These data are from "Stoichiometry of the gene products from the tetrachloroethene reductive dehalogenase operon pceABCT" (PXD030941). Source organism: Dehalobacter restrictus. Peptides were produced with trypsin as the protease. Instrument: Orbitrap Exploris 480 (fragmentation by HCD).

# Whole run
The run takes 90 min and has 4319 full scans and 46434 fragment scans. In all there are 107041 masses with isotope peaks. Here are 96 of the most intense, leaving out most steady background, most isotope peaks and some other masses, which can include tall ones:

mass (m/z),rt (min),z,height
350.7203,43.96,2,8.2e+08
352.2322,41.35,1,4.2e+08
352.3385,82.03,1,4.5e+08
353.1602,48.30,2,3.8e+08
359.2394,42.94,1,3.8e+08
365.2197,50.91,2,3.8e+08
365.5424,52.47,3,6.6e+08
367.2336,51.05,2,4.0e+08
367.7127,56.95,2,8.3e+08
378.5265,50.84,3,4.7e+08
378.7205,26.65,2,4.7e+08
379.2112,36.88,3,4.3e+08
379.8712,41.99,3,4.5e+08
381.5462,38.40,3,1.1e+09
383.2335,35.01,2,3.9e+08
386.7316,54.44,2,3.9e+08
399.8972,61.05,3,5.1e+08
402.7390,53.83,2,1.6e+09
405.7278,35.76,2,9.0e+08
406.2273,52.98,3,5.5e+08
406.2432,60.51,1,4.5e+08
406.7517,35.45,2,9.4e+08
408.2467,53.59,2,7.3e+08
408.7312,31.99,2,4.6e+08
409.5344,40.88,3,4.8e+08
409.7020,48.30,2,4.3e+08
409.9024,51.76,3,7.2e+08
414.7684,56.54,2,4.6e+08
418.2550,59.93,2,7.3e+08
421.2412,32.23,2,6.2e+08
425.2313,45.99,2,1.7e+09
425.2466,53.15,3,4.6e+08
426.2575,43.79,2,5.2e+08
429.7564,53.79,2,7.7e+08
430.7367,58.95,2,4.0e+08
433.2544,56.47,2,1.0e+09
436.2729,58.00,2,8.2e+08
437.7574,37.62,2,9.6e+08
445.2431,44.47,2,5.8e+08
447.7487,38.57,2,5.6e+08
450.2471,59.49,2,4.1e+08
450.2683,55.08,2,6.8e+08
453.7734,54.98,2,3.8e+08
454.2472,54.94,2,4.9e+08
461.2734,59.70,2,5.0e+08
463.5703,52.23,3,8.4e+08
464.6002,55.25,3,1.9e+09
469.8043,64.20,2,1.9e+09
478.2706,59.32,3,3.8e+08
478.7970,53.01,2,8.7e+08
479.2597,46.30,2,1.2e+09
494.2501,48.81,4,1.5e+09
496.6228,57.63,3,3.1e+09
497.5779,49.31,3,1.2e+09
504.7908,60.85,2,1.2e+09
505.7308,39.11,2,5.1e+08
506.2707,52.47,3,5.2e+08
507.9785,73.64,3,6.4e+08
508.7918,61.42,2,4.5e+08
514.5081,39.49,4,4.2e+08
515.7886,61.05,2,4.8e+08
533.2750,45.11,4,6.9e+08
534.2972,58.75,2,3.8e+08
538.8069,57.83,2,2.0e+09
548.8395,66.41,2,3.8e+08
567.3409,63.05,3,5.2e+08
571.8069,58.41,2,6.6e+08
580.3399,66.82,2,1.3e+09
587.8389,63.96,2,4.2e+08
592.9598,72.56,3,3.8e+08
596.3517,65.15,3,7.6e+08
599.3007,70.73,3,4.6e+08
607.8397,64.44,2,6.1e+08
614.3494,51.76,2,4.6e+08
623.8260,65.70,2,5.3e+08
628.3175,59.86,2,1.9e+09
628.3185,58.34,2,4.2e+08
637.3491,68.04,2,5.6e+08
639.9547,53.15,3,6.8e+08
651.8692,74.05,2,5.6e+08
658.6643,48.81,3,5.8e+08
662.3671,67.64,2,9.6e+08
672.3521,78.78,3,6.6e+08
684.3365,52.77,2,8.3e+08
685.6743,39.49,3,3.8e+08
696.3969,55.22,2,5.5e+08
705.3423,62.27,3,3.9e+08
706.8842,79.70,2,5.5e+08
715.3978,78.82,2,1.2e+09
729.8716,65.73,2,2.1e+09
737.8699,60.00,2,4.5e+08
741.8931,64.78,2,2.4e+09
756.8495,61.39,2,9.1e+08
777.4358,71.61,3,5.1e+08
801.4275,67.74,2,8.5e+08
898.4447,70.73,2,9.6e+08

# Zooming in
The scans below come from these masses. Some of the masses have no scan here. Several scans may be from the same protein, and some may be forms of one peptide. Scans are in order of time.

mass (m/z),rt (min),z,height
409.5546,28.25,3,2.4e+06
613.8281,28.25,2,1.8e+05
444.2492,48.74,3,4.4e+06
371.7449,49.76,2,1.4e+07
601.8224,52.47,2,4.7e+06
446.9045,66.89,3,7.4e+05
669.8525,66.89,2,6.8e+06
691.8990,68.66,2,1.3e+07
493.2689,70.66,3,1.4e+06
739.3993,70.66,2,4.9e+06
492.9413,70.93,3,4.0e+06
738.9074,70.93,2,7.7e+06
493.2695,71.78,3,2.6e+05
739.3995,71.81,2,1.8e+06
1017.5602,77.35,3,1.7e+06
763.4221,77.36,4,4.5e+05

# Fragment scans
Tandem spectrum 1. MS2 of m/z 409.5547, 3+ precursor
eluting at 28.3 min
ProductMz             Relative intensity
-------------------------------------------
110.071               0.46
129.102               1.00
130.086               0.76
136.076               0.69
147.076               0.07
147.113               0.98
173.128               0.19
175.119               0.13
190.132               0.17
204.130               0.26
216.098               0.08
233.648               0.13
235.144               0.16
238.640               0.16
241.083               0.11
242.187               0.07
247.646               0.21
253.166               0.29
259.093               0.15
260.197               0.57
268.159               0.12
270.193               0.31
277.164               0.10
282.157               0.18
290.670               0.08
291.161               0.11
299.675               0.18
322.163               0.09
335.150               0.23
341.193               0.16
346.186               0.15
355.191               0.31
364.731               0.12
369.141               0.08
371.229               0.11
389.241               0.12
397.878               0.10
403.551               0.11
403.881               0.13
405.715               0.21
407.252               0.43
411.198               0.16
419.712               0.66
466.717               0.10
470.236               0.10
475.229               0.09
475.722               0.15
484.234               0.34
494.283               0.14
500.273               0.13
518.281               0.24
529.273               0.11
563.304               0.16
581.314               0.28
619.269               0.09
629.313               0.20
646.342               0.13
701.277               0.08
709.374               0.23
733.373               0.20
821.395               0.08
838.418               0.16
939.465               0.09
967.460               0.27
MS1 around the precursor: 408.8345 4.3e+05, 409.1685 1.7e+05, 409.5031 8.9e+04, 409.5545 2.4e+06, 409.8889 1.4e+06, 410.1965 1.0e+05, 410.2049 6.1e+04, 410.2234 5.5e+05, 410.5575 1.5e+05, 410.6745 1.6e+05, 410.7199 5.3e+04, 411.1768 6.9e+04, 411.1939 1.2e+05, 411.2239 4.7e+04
Fragment matches: 110.071 -> imm H, 129.102 -> y1-H2O, 130.086 -> y1-NH3, 147.113 -> y1, 204.130 -> b3^2, 216.098 -> int SQ, 238.640 -> b4-H2O^2, 241.083 -> int EE-H2O, 242.187 -> y2-H2O, 247.646 -> b4^2, 253.166 -> b2-NH3, 259.093 -> int EE, 260.197 -> y2, 270.193 -> b2, 282.157 -> b5-H2O^2, 291.161 -> b5^2, 346.186 -> b6-H2O^2, 355.191 -> b6^2, 371.229 -> y3-H2O, 389.241 -> y3, 403.551 -> precursor-H2O^3, 403.881 -> precursor-NH3^3, 407.252 -> b3, 411.198 -> b7-NH3^2, 419.712 -> b7^2, 475.229 -> b8-H2O^2, 475.722 -> b8-NH3^2, 484.234 -> b8^2, 494.283 -> b4, 500.273 -> y4-H2O, 518.281 -> y4, 563.304 -> b5-H2O, 581.314 -> b5, 629.313 -> y5-NH3, 646.342 -> y5, 709.374 -> b6, 733.373 -> y6, 821.395 -> b7-NH3, 838.418 -> b7, 939.465 -> a8, 967.460 -> b8
Sequences that fit: {"LRHSSQEEIK": "99%"}
Protein: Methionine synthase (metH, A0A857DLU9)

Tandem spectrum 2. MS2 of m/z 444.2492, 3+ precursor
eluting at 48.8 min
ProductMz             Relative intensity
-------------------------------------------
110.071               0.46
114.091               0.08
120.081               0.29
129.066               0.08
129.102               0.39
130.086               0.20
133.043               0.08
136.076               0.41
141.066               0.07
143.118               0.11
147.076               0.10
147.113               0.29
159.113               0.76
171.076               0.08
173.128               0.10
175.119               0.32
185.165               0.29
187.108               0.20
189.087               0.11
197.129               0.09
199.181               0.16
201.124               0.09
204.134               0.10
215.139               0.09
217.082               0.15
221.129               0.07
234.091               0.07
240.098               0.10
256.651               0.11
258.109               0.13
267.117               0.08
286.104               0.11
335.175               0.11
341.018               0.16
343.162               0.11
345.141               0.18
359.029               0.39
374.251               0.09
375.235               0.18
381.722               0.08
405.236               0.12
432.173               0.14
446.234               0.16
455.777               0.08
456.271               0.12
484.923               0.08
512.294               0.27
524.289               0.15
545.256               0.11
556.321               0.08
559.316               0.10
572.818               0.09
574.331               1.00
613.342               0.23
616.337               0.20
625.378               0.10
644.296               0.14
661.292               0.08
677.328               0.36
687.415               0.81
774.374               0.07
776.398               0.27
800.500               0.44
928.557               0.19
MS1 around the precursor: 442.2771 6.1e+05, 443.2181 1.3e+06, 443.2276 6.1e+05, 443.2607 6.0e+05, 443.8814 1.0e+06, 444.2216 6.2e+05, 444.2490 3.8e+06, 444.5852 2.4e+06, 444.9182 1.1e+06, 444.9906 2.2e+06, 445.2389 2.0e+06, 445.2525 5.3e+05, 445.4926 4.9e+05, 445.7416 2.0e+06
Fragment matches: 129.102 -> y1-H2O, 130.086 -> y1-NH3, 147.113 -> y1, 159.113 -> a2, 187.108 -> b2, 345.141 -> int SEQ, 374.251 -> y3, 432.173 -> int SSEQ, 455.777 -> y8-H2O^2, 456.271 -> y8-NH3^2, 556.321 -> y5-H2O, 572.818 -> y10^2, 574.331 -> y5, 616.337 -> y11^2, 687.415 -> y6, 800.500 -> y7, 928.557 -> y8
Sequences that fit: {"VSSEQLIEAARK": "99%"}
Protein: Methionine synthase (metH, A0A857DLU9)

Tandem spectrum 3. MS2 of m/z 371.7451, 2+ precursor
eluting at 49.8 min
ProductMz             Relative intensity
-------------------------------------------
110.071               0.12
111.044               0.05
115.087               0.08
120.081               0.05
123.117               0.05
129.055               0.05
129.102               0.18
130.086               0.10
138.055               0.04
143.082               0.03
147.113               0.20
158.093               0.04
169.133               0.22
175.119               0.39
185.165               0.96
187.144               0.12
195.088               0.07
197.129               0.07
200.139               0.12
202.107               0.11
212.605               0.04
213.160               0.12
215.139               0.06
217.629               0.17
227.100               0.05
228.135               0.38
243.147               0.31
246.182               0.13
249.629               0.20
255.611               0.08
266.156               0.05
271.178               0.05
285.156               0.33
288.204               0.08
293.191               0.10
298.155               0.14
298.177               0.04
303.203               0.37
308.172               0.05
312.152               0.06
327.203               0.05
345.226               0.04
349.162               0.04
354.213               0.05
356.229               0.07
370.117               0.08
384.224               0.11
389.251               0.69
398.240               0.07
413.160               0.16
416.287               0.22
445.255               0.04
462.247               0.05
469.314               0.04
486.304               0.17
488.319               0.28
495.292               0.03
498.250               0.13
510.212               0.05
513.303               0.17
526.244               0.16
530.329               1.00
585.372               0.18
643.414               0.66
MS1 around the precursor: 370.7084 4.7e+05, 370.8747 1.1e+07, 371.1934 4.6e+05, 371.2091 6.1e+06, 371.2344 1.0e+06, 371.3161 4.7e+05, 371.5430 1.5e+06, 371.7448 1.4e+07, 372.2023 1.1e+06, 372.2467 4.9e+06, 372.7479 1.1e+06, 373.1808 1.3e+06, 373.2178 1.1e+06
Fragment matches: 129.102 -> y1-H2O, 130.086 -> y1-NH3, 147.113 -> y1, 185.165 -> a2, 213.160 -> b2, 246.182 -> y2, 285.156 -> int NLG, 303.203 -> y3, 327.203 -> b3, 384.224 -> int NLGV, 398.240 -> int INLG, 416.287 -> y4, 513.303 -> y5-NH3, 530.329 -> y5, 643.414 -> y6
Sequences that fit: {"VINLGVK": "99%"}
Protein: Methionine synthase (metH, A0A857DLU9)
Likely co-fragmented peptide: AM(+15.99)HGLPVTIR, charge 3, m/z 370.87; its peaks: 175.119 -> y1, 288.204 -> y2, 389.251 -> y3, 413.160 -> b4, 488.319 -> y4, 526.244 -> b5, 585.372 -> y5

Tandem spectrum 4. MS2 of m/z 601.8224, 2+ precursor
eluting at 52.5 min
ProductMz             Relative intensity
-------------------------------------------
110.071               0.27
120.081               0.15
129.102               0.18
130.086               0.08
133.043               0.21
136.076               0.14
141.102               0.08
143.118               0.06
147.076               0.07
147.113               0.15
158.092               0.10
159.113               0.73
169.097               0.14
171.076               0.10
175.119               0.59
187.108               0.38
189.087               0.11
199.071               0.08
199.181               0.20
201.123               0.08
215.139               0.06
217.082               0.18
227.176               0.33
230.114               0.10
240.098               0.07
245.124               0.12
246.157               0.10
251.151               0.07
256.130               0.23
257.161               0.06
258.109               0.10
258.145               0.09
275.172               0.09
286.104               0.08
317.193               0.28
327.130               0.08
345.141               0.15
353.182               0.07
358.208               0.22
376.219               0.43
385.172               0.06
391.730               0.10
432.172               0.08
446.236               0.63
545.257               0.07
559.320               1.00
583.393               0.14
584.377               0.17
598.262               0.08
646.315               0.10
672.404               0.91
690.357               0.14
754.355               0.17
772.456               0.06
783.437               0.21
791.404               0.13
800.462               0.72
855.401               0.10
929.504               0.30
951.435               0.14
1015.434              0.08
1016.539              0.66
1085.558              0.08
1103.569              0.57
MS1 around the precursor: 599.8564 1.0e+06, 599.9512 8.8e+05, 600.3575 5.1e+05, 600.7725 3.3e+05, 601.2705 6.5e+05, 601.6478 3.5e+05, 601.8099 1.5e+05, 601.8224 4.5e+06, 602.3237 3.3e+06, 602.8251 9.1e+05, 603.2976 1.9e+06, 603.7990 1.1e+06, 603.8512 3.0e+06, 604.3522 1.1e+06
Against scan 2, the neutral mass is about 128.10 Da lighter. Recurring here: that scan's b2. Moved by the same mass: scan 2's y3 to 246.157 (y2 here), y5 to 446.236 (y4 here), y6 to 559.320 (y5 here), y7 to 672.404 (y6 here), y8 to 800.462 (y7 here).
Fragment matches: 158.092 -> y1-NH3, 159.113 -> a2, 169.097 -> b2-H2O, 175.119 -> y1, 187.108 -> b2, 189.087 -> int SE-CO, 199.071 -> int SE-H2O, 199.181 -> int LI-CO, 217.082 -> int SE, 227.176 -> int LI, 230.114 -> int EQ-CO, 240.098 -> int EQ-H2O, 246.157 -> y2, 256.130 -> b3-H2O, 258.109 -> int EQ, 317.193 -> y3, 327.130 -> int SEQ-H2O, 345.141 -> int SEQ, 385.172 -> b4-H2O, 391.730 -> y7-H2O^2, 432.172 -> int SSEQ, 446.236 -> y4, 559.320 -> y5, 672.404 -> y6, 783.437 -> y7-NH3, 800.462 -> y7, 929.504 -> y8, 1016.539 -> y9, 1085.558 -> y10-H2O, 1103.569 -> y10
Sequences that fit: {"VSSEQLIEAAR": "99%"}
Protein: Methionine synthase (metH, A0A857DLU9)

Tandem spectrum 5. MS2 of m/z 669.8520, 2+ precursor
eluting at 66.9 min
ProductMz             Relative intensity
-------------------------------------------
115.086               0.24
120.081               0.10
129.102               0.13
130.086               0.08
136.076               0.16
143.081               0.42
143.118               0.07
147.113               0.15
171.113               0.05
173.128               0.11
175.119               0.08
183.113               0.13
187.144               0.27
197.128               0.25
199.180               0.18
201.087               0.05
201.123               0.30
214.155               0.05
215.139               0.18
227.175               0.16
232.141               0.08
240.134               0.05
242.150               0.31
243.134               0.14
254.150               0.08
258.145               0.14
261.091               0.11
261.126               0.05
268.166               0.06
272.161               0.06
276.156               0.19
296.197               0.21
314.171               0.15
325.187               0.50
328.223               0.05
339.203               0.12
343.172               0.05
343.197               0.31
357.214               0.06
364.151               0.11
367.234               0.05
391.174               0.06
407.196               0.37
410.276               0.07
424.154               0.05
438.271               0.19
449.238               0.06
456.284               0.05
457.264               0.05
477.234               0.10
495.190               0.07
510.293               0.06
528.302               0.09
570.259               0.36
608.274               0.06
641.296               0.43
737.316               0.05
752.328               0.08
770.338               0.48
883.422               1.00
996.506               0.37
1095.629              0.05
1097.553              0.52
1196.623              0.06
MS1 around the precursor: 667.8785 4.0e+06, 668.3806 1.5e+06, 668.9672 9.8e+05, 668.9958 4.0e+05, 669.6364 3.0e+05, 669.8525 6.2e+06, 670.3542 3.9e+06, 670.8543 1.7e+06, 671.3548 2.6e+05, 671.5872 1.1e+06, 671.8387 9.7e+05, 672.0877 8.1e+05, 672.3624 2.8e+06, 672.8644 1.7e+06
Fragment matches: 115.086 -> a2, 129.102 -> y1-H2O, 130.086 -> y1-NH3, 136.076 -> imm Y, 143.081 -> b2, 143.118 -> int AV-CO, 147.113 -> y1, 171.113 -> int AV, 173.128 -> int VT-CO, 183.113 -> int VT-H2O, 187.144 -> int TI-CO, 197.128 -> int TI-H2O, 199.180 -> int IL-CO, 201.087 -> int EA, 201.123 -> int VT, 214.155 -> a3, 215.139 -> int TI, 227.175 -> int IL, 242.150 -> b3, 243.134 -> int LE, 254.150 -> int AVT-H2O, 258.145 -> y2-H2O, 261.091 -> int ME, 272.161 -> int AVT, 276.156 -> y2, 314.171 -> int LEA, 325.187 -> b4-H2O, 328.223 -> int TIL, 343.197 -> b4, 364.151 -> int EAY, 407.196 -> y3, 424.154 -> int YME, 438.271 -> b5-H2O, 456.284 -> b5, 457.264 -> int TILE, 477.234 -> int LEAY, 495.190 -> int EAYM, 570.259 -> y4, 641.296 -> y5, 752.328 -> y6-H2O, 770.338 -> y6, 883.422 -> y7, 996.506 -> y8, 1097.553 -> y9, 1196.623 -> y10
Sequences that fit: {"AAVTILEAYMEK": "99%"}
Protein: Methionine synthase (metH, A0A857DLU9)

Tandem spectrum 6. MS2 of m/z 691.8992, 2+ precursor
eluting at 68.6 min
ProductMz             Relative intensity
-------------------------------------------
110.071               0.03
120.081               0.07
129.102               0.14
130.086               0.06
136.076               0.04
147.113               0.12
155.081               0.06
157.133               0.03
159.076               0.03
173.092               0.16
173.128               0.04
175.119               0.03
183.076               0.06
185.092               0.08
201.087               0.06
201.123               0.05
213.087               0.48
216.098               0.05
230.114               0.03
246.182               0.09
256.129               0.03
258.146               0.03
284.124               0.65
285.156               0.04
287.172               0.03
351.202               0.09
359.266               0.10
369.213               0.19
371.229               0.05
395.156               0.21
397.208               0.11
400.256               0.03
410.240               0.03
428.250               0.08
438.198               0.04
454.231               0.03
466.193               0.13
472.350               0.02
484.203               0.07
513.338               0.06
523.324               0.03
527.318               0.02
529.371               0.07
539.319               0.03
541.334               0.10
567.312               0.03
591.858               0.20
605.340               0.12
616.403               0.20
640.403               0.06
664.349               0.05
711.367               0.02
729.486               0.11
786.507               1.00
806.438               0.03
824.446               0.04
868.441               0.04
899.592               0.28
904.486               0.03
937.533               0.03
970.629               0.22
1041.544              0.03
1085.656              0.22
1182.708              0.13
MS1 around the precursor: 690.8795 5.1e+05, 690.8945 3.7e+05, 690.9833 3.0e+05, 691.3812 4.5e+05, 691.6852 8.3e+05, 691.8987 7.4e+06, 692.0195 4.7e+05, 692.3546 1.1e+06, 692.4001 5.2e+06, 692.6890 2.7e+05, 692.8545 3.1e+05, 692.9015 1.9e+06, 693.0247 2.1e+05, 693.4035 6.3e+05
Fragment matches: 129.102 -> y1-H2O, 130.086 -> y1-NH3, 147.113 -> y1, 173.092 -> a2, 173.128 -> int LS-CO, 183.076 -> b2-H2O, 185.092 -> int PD-CO, 201.087 -> b2, 201.123 -> int LS, 213.087 -> int PD, 246.182 -> y2, 258.146 -> int GLS, 284.124 -> int APD, 359.266 -> y3, 371.229 -> int IGLS, 395.156 -> b4-H2O, 397.208 -> int PDAI, 454.231 -> int PDAIG, 466.193 -> b5-H2O, 472.350 -> y4, 484.203 -> b5, 529.371 -> y5, 567.312 -> int PDAIGL, 591.858 -> y12^2, 616.403 -> y6, 729.486 -> y7, 786.507 -> y8, 899.592 -> y9, 970.629 -> y10, 1085.656 -> y11, 1182.708 -> y12
Sequences that fit: {"EAPDAIGLSGLLVK": "99%"}
Protein: Methionine synthase (metH, A0A857DLU9)
Likely co-fragmented peptide: TGGVAAFIDAEHALDPVYAR, charge 3, m/z 691.69; its peaks: 159.076 -> b2, 175.119 -> y1, 216.098 -> b3, 605.340 -> y5, 904.486 -> y8, 1041.544 -> y9

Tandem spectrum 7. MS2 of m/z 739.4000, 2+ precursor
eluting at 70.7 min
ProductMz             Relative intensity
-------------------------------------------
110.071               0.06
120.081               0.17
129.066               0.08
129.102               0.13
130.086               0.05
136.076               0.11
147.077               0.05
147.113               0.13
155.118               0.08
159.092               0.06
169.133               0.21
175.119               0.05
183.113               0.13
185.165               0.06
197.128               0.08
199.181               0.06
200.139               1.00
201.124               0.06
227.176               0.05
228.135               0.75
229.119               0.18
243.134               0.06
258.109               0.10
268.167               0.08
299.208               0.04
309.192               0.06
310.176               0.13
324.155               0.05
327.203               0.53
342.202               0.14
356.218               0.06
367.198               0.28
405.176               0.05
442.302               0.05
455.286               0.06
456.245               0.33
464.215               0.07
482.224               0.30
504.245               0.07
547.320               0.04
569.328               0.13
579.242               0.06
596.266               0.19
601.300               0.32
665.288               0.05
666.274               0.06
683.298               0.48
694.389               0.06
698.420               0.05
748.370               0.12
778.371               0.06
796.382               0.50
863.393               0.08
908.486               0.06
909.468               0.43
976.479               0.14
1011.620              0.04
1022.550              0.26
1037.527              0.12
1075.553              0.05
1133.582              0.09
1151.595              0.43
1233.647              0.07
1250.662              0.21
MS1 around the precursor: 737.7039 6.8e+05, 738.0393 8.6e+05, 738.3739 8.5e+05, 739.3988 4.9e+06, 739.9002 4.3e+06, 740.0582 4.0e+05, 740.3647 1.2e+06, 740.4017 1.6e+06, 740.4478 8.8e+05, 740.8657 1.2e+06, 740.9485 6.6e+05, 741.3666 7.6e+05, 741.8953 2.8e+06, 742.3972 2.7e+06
Fragment matches: 129.102 -> y1-H2O, 130.086 -> y1-NH3, 136.076 -> imm Y, 147.113 -> y1, 183.113 -> int LS-H2O, 199.181 -> int II-CO, 200.139 -> a2, 201.124 -> int LS, 227.176 -> int II, 228.135 -> b2, 229.119 -> int VE, 243.134 -> int EI, 299.208 -> a3, 309.192 -> b3-H2O, 310.176 -> y2, 327.203 -> b3, 342.202 -> int LVE, 356.218 -> int EII, 367.198 -> y3, 455.286 -> int LVEI, 456.245 -> b4, 464.215 -> y4-H2O, 482.224 -> y4, 569.328 -> b5, 579.242 -> y5-NH3, 596.266 -> y5, 665.288 -> y6-H2O, 666.274 -> y6-NH3, 683.298 -> y6, 778.371 -> y7-H2O, 796.382 -> y7, 909.468 -> y8, 1022.550 -> y9, 1133.582 -> y10-H2O, 1151.595 -> y10, 1250.662 -> y11
Sequences that fit: {"NLVEIILSNN(+0.98)GYK": "99%"}
Protein: Methionine synthase (metH, A0A857DLU9)

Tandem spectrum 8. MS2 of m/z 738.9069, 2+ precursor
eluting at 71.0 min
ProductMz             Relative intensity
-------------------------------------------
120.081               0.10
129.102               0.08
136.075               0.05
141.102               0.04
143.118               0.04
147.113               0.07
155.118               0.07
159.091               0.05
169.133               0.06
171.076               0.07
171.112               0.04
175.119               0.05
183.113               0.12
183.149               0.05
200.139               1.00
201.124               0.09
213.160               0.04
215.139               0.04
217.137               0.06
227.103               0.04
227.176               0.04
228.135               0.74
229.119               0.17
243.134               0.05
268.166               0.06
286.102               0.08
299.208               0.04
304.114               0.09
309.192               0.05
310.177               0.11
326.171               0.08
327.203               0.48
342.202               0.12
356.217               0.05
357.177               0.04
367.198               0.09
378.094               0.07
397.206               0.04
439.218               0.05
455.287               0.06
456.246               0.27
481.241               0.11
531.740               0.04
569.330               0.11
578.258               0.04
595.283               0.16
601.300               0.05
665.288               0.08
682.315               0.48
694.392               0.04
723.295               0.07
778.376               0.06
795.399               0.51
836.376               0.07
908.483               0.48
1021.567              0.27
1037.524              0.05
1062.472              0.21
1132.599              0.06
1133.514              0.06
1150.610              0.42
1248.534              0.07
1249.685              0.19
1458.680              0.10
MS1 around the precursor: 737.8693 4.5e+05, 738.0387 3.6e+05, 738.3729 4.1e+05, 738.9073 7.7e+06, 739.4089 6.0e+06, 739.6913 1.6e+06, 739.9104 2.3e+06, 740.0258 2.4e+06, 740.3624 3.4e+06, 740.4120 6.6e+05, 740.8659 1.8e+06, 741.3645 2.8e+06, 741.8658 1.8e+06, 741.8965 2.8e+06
Relative to scan 7, this peptide measures about 0.99 Da lighter. Recurring here: scan 7's b2, b3, b4, b5, y1, y2 and y3. Shifted by that mass: scan 7's y4 to 481.241, y5 to 595.283, y6 to 682.315, y7 to 795.399, y8 to 908.483.
Fragment matches: 129.102 -> y1-H2O, 136.075 -> imm Y, 147.113 -> y1, 183.113 -> int LS-H2O, 200.139 -> a2, 201.124 -> int LS, 213.160 -> int LV, 215.139 -> int EI-CO, 227.176 -> int II, 228.135 -> b2, 229.119 -> int VE, 243.134 -> int EI, 299.208 -> a3, 309.192 -> b3-H2O, 310.177 -> y2, 327.203 -> b3, 342.202 -> int LVE, 356.217 -> int EII, 367.198 -> y3, 439.218 -> b4-NH3, 455.287 -> int LVEI, 456.246 -> b4, 481.241 -> y4, 569.330 -> b5, 578.258 -> y5-NH3, 595.283 -> y5, 665.288 -> y6-NH3, 682.315 -> y6, 778.376 -> y7-NH3, 795.399 -> y7, 908.483 -> y8, 1021.567 -> y9, 1132.599 -> y10-H2O, 1150.610 -> y10, 1249.685 -> y11
Sequences that fit: {"NLVEIILSNNGYK": "99%"}
Protein: Methionine synthase (metH, A0A857DLU9)

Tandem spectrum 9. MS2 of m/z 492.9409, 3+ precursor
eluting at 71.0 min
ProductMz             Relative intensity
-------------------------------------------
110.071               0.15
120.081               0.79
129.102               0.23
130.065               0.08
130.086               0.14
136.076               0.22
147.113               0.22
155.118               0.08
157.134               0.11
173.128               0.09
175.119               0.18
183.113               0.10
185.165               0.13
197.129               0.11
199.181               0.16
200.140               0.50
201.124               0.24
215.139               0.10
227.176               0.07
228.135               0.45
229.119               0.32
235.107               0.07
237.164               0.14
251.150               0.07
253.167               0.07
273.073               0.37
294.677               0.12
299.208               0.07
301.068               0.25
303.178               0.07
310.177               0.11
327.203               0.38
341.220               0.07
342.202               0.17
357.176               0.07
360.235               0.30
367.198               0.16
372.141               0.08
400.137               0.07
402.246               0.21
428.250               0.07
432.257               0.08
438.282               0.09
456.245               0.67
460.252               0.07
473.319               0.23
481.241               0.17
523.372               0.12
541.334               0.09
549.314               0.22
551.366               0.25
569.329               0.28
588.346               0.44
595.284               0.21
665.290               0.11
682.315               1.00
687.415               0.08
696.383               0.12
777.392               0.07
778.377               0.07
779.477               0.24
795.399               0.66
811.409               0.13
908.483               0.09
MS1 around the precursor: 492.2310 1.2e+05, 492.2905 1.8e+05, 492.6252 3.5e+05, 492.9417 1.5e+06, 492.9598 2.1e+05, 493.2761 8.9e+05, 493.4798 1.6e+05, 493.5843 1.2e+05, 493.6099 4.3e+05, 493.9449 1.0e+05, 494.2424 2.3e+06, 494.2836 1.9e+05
Same neutral mass as scan 8, at another charge and at about the same time. The peaks in common include scan 8's y1, y2, y3, y4, y5, y6, y7 and y8.
Fragment matches: 129.102 -> y1-H2O, 130.086 -> y1-NH3, 136.076 -> imm Y, 147.113 -> y1, 173.128 -> int LS-CO, 183.113 -> int LS-H2O, 199.181 -> int II-CO, 200.140 -> a2, 201.124 -> int LS, 227.176 -> int II, 228.135 -> b2, 229.119 -> int VE, 299.208 -> a3, 310.177 -> y2, 327.203 -> b3, 342.202 -> int LVE, 367.198 -> y3, 428.250 -> a4, 456.245 -> b4, 481.241 -> y4, 541.334 -> a5, 569.329 -> b5, 595.284 -> y5, 665.290 -> y6-NH3, 682.315 -> y6, 777.392 -> y7-H2O, 778.377 -> y7-NH3, 795.399 -> y7, 908.483 -> y8
Sequences that fit: {"NLVEIILSNNGYK": "99%"}
Protein: Methionine synthase (metH, A0A857DLU9)
Likely co-fragmented peptide: IRPALLDFFVQR, charge 3, m/z 492.29; its peaks: 175.119 -> y1, 303.178 -> y2, 402.246 -> y3, 438.282 -> b4, 549.314 -> y4, 551.366 -> b5, 696.383 -> y5, 779.477 -> b7, 811.409 -> y6

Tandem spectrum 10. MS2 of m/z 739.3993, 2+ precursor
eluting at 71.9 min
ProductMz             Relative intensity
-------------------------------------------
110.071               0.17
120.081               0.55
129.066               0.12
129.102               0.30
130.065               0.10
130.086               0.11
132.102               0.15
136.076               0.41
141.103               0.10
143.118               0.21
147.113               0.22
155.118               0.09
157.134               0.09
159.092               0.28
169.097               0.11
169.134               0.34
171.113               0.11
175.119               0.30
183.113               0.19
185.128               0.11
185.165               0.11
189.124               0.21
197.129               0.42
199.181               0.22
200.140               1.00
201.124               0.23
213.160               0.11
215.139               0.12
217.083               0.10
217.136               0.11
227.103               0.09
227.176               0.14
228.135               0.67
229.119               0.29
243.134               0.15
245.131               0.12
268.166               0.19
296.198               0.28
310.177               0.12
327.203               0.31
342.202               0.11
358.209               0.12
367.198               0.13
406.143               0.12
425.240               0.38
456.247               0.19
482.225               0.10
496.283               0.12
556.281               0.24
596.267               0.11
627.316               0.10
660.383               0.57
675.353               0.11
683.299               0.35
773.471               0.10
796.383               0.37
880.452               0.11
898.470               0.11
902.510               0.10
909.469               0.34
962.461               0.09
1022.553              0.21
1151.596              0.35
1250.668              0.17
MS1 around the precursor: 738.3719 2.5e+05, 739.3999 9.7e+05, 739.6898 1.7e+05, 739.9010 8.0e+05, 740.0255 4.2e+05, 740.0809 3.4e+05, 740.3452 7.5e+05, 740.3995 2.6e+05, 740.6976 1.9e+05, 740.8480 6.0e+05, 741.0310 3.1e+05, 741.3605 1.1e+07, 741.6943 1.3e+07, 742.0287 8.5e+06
The same precursor as scan 7. The peaks in common include scan 7's y4, y5, y6, y7, y8, y9, y10 and y11.
Fragment matches: 129.102 -> y1-H2O, 130.086 -> y1-NH3, 136.076 -> imm Y, 147.113 -> y1, 200.140 -> a2, 228.135 -> b2, 310.177 -> y2, 327.203 -> b3, 342.202 -> int LVE, 367.198 -> y3, 456.247 -> b4, 482.225 -> y4, 596.267 -> y5, 683.299 -> y6, 796.383 -> y7, 909.469 -> y8, 1022.553 -> y9, 1151.596 -> y10, 1250.668 -> y11
Sequences that fit: {"NLVEIILSNN(+0.98)GYK": "98%"}
Protein: Methionine synthase (metH, A0A857DLU9)

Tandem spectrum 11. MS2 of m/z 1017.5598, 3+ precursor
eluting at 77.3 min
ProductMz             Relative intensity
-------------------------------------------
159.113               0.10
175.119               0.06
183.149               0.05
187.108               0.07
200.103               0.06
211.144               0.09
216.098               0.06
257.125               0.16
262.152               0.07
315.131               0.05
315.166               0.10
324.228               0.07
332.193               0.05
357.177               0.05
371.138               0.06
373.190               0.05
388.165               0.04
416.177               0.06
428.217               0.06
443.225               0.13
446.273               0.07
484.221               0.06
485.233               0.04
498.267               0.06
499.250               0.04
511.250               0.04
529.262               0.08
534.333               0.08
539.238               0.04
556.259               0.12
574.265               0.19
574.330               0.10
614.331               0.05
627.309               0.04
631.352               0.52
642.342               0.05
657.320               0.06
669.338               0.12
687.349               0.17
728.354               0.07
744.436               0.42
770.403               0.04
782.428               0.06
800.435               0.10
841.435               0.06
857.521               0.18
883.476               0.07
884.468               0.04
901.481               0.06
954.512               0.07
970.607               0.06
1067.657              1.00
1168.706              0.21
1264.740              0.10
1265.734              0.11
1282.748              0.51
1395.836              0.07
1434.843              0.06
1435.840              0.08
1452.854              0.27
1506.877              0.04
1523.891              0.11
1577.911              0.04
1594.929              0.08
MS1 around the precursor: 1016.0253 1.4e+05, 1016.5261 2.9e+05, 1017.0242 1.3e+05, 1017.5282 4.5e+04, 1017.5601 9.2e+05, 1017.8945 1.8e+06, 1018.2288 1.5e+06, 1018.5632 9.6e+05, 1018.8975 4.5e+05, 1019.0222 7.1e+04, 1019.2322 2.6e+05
Fragment matches: 159.113 -> a2, 175.119 -> y1, 183.149 -> int PL-CO, 187.108 -> b2, 200.103 -> int AQ, 211.144 -> int PL, 216.098 -> int NT, 257.125 -> int QQ, 262.152 -> y2, 315.131 -> int AQD, 315.166 -> b3, 324.228 -> int PLI, 357.177 -> int QDL, 373.190 -> int QML, 388.165 -> int QQM, 416.177 -> int TAQD, 428.217 -> int AQDL, 443.225 -> b4, 446.273 -> y4, 485.233 -> int QDLQ, 534.333 -> y11^2, 556.259 -> b5-H2O, 574.265 -> b5, 574.330 -> y6, 614.331 -> y7-NH3, 631.352 -> y7, 669.338 -> b6-H2O, 687.349 -> b6, 744.436 -> y8, 782.428 -> b7-H2O, 800.435 -> b7, 857.521 -> y9, 883.476 -> b8-H2O, 901.481 -> b8, 954.512 -> b9-H2O, 970.607 -> y10, 1067.657 -> y11, 1168.706 -> y12, 1264.740 -> y13-H2O, 1265.734 -> y13-H2O 13C, 1282.748 -> y13, 1395.836 -> y14, 1434.843 -> y15-H2O, 1435.840 -> y15-NH3, 1452.854 -> y15, 1506.877 -> y16-NH3, 1523.891 -> y16, 1577.911 -> y17-NH3, 1594.929 -> y17
Sequences that fit: {"SVQQMLLTAQDLQAAGINTPLILGGAALSR": "99%"}
Protein: Methionine synthase (metH, A0A857DLU9)

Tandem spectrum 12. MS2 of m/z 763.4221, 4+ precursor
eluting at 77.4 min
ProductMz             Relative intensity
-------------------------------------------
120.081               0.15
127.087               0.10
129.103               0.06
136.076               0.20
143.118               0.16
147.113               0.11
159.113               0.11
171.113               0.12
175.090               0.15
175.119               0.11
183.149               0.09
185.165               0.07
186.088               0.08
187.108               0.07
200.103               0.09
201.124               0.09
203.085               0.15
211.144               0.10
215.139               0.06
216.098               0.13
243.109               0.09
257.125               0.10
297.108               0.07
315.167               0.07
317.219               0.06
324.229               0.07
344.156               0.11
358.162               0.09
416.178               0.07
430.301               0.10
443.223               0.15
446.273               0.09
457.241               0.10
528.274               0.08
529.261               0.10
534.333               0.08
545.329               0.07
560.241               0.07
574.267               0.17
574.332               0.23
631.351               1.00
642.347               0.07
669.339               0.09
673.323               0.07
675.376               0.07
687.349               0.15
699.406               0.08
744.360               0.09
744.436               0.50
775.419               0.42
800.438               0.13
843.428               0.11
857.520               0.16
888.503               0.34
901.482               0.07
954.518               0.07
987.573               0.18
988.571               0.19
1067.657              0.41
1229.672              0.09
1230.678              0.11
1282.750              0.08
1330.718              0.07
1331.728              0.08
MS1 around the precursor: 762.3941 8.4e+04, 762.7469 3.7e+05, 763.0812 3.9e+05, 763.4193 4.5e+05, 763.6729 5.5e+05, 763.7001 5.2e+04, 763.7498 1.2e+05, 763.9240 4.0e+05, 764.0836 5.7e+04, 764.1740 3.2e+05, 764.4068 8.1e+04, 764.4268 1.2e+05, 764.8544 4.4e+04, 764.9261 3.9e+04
The same neutral mass as scan 11, at another charge and at about the same time. Recurring here: that scan's y4, y6, y7, y8, y9, y11, y11^2 and y13.
Fragment matches: 143.118 -> int GI-CO, 159.113 -> a2, 171.113 -> int GI, 175.119 -> y1, 183.149 -> int PL-CO, 186.088 -> int GGA, 187.108 -> b2, 200.103 -> int AQ, 201.124 -> int LS, 211.144 -> int PL, 215.139 -> int LT, 216.098 -> int NT, 257.125 -> int QQ, 315.167 -> b3, 324.229 -> int PLI, 416.178 -> int TAQD, 443.223 -> b4, 446.273 -> y4, 534.333 -> y11^2, 574.267 -> b5, 574.332 -> y6, 631.351 -> y7, 669.339 -> b6-H2O, 687.349 -> b6, 744.436 -> y8, 800.438 -> b7, 857.520 -> y9, 901.482 -> b8, 954.518 -> b9-H2O, 1067.657 -> y11, 1282.750 -> y13
Sequences that fit: {"SVQQMLLTAQDLQAAGINTPLILGGAALSR": "99%"}
Protein: Methionine synthase (metH, A0A857DLU9)
Likely co-fragmented peptide: AMLEDIAVLTGGQVITEDLGLK, charge 3, m/z 762.75; its peaks: 147.113 -> y1, 203.085 -> b2, 317.219 -> y3, 430.301 -> y4, 545.329 -> y5, 560.241 -> b5, 673.323 -> b6, 744.360 -> b7, 775.419 -> y7, 843.428 -> b8, 888.503 -> y8, 987.573 -> y9, 1229.672 -> y12, 1330.718 -> y13

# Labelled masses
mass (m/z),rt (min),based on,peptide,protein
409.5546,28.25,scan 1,LRHSSQEEIK,metH
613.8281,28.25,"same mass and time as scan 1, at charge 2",LRHSSQEEIK,metH
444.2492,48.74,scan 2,VSSEQLIEAARK,metH
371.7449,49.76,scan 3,VINLGVK,metH
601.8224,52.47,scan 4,VSSEQLIEAAR,metH
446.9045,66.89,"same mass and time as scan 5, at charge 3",AAVTILEAYMEK,metH
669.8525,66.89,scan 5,AAVTILEAYMEK,metH
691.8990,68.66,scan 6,EAPDAIGLSGLLVK,metH
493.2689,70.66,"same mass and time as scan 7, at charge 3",NLVEIILSNN(+0.98)GYK,metH
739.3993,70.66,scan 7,NLVEIILSNN(+0.98)GYK,metH
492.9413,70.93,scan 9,NLVEIILSNNGYK,metH
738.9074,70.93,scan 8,NLVEIILSNNGYK,metH
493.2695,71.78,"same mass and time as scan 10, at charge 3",NLVEIILSNN(+0.98)GYK,metH
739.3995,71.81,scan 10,NLVEIILSNN(+0.98)GYK,metH
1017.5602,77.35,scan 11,SVQQMLLTAQDLQAAGINTPLILGGAALSR,metH
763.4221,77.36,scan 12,SVQQMLLTAQDLQAAGINTPLILGGAALSR,metH

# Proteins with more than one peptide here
- Scans 1, 2, 3, 4, 5, 6, 7, 8, 9, 10, 11 and 12: 8 peptides of Methionine synthase (metH, A0A857DLU9). These scans cover residues 699-710, 734-809 and 935-944 of its 1176 residues.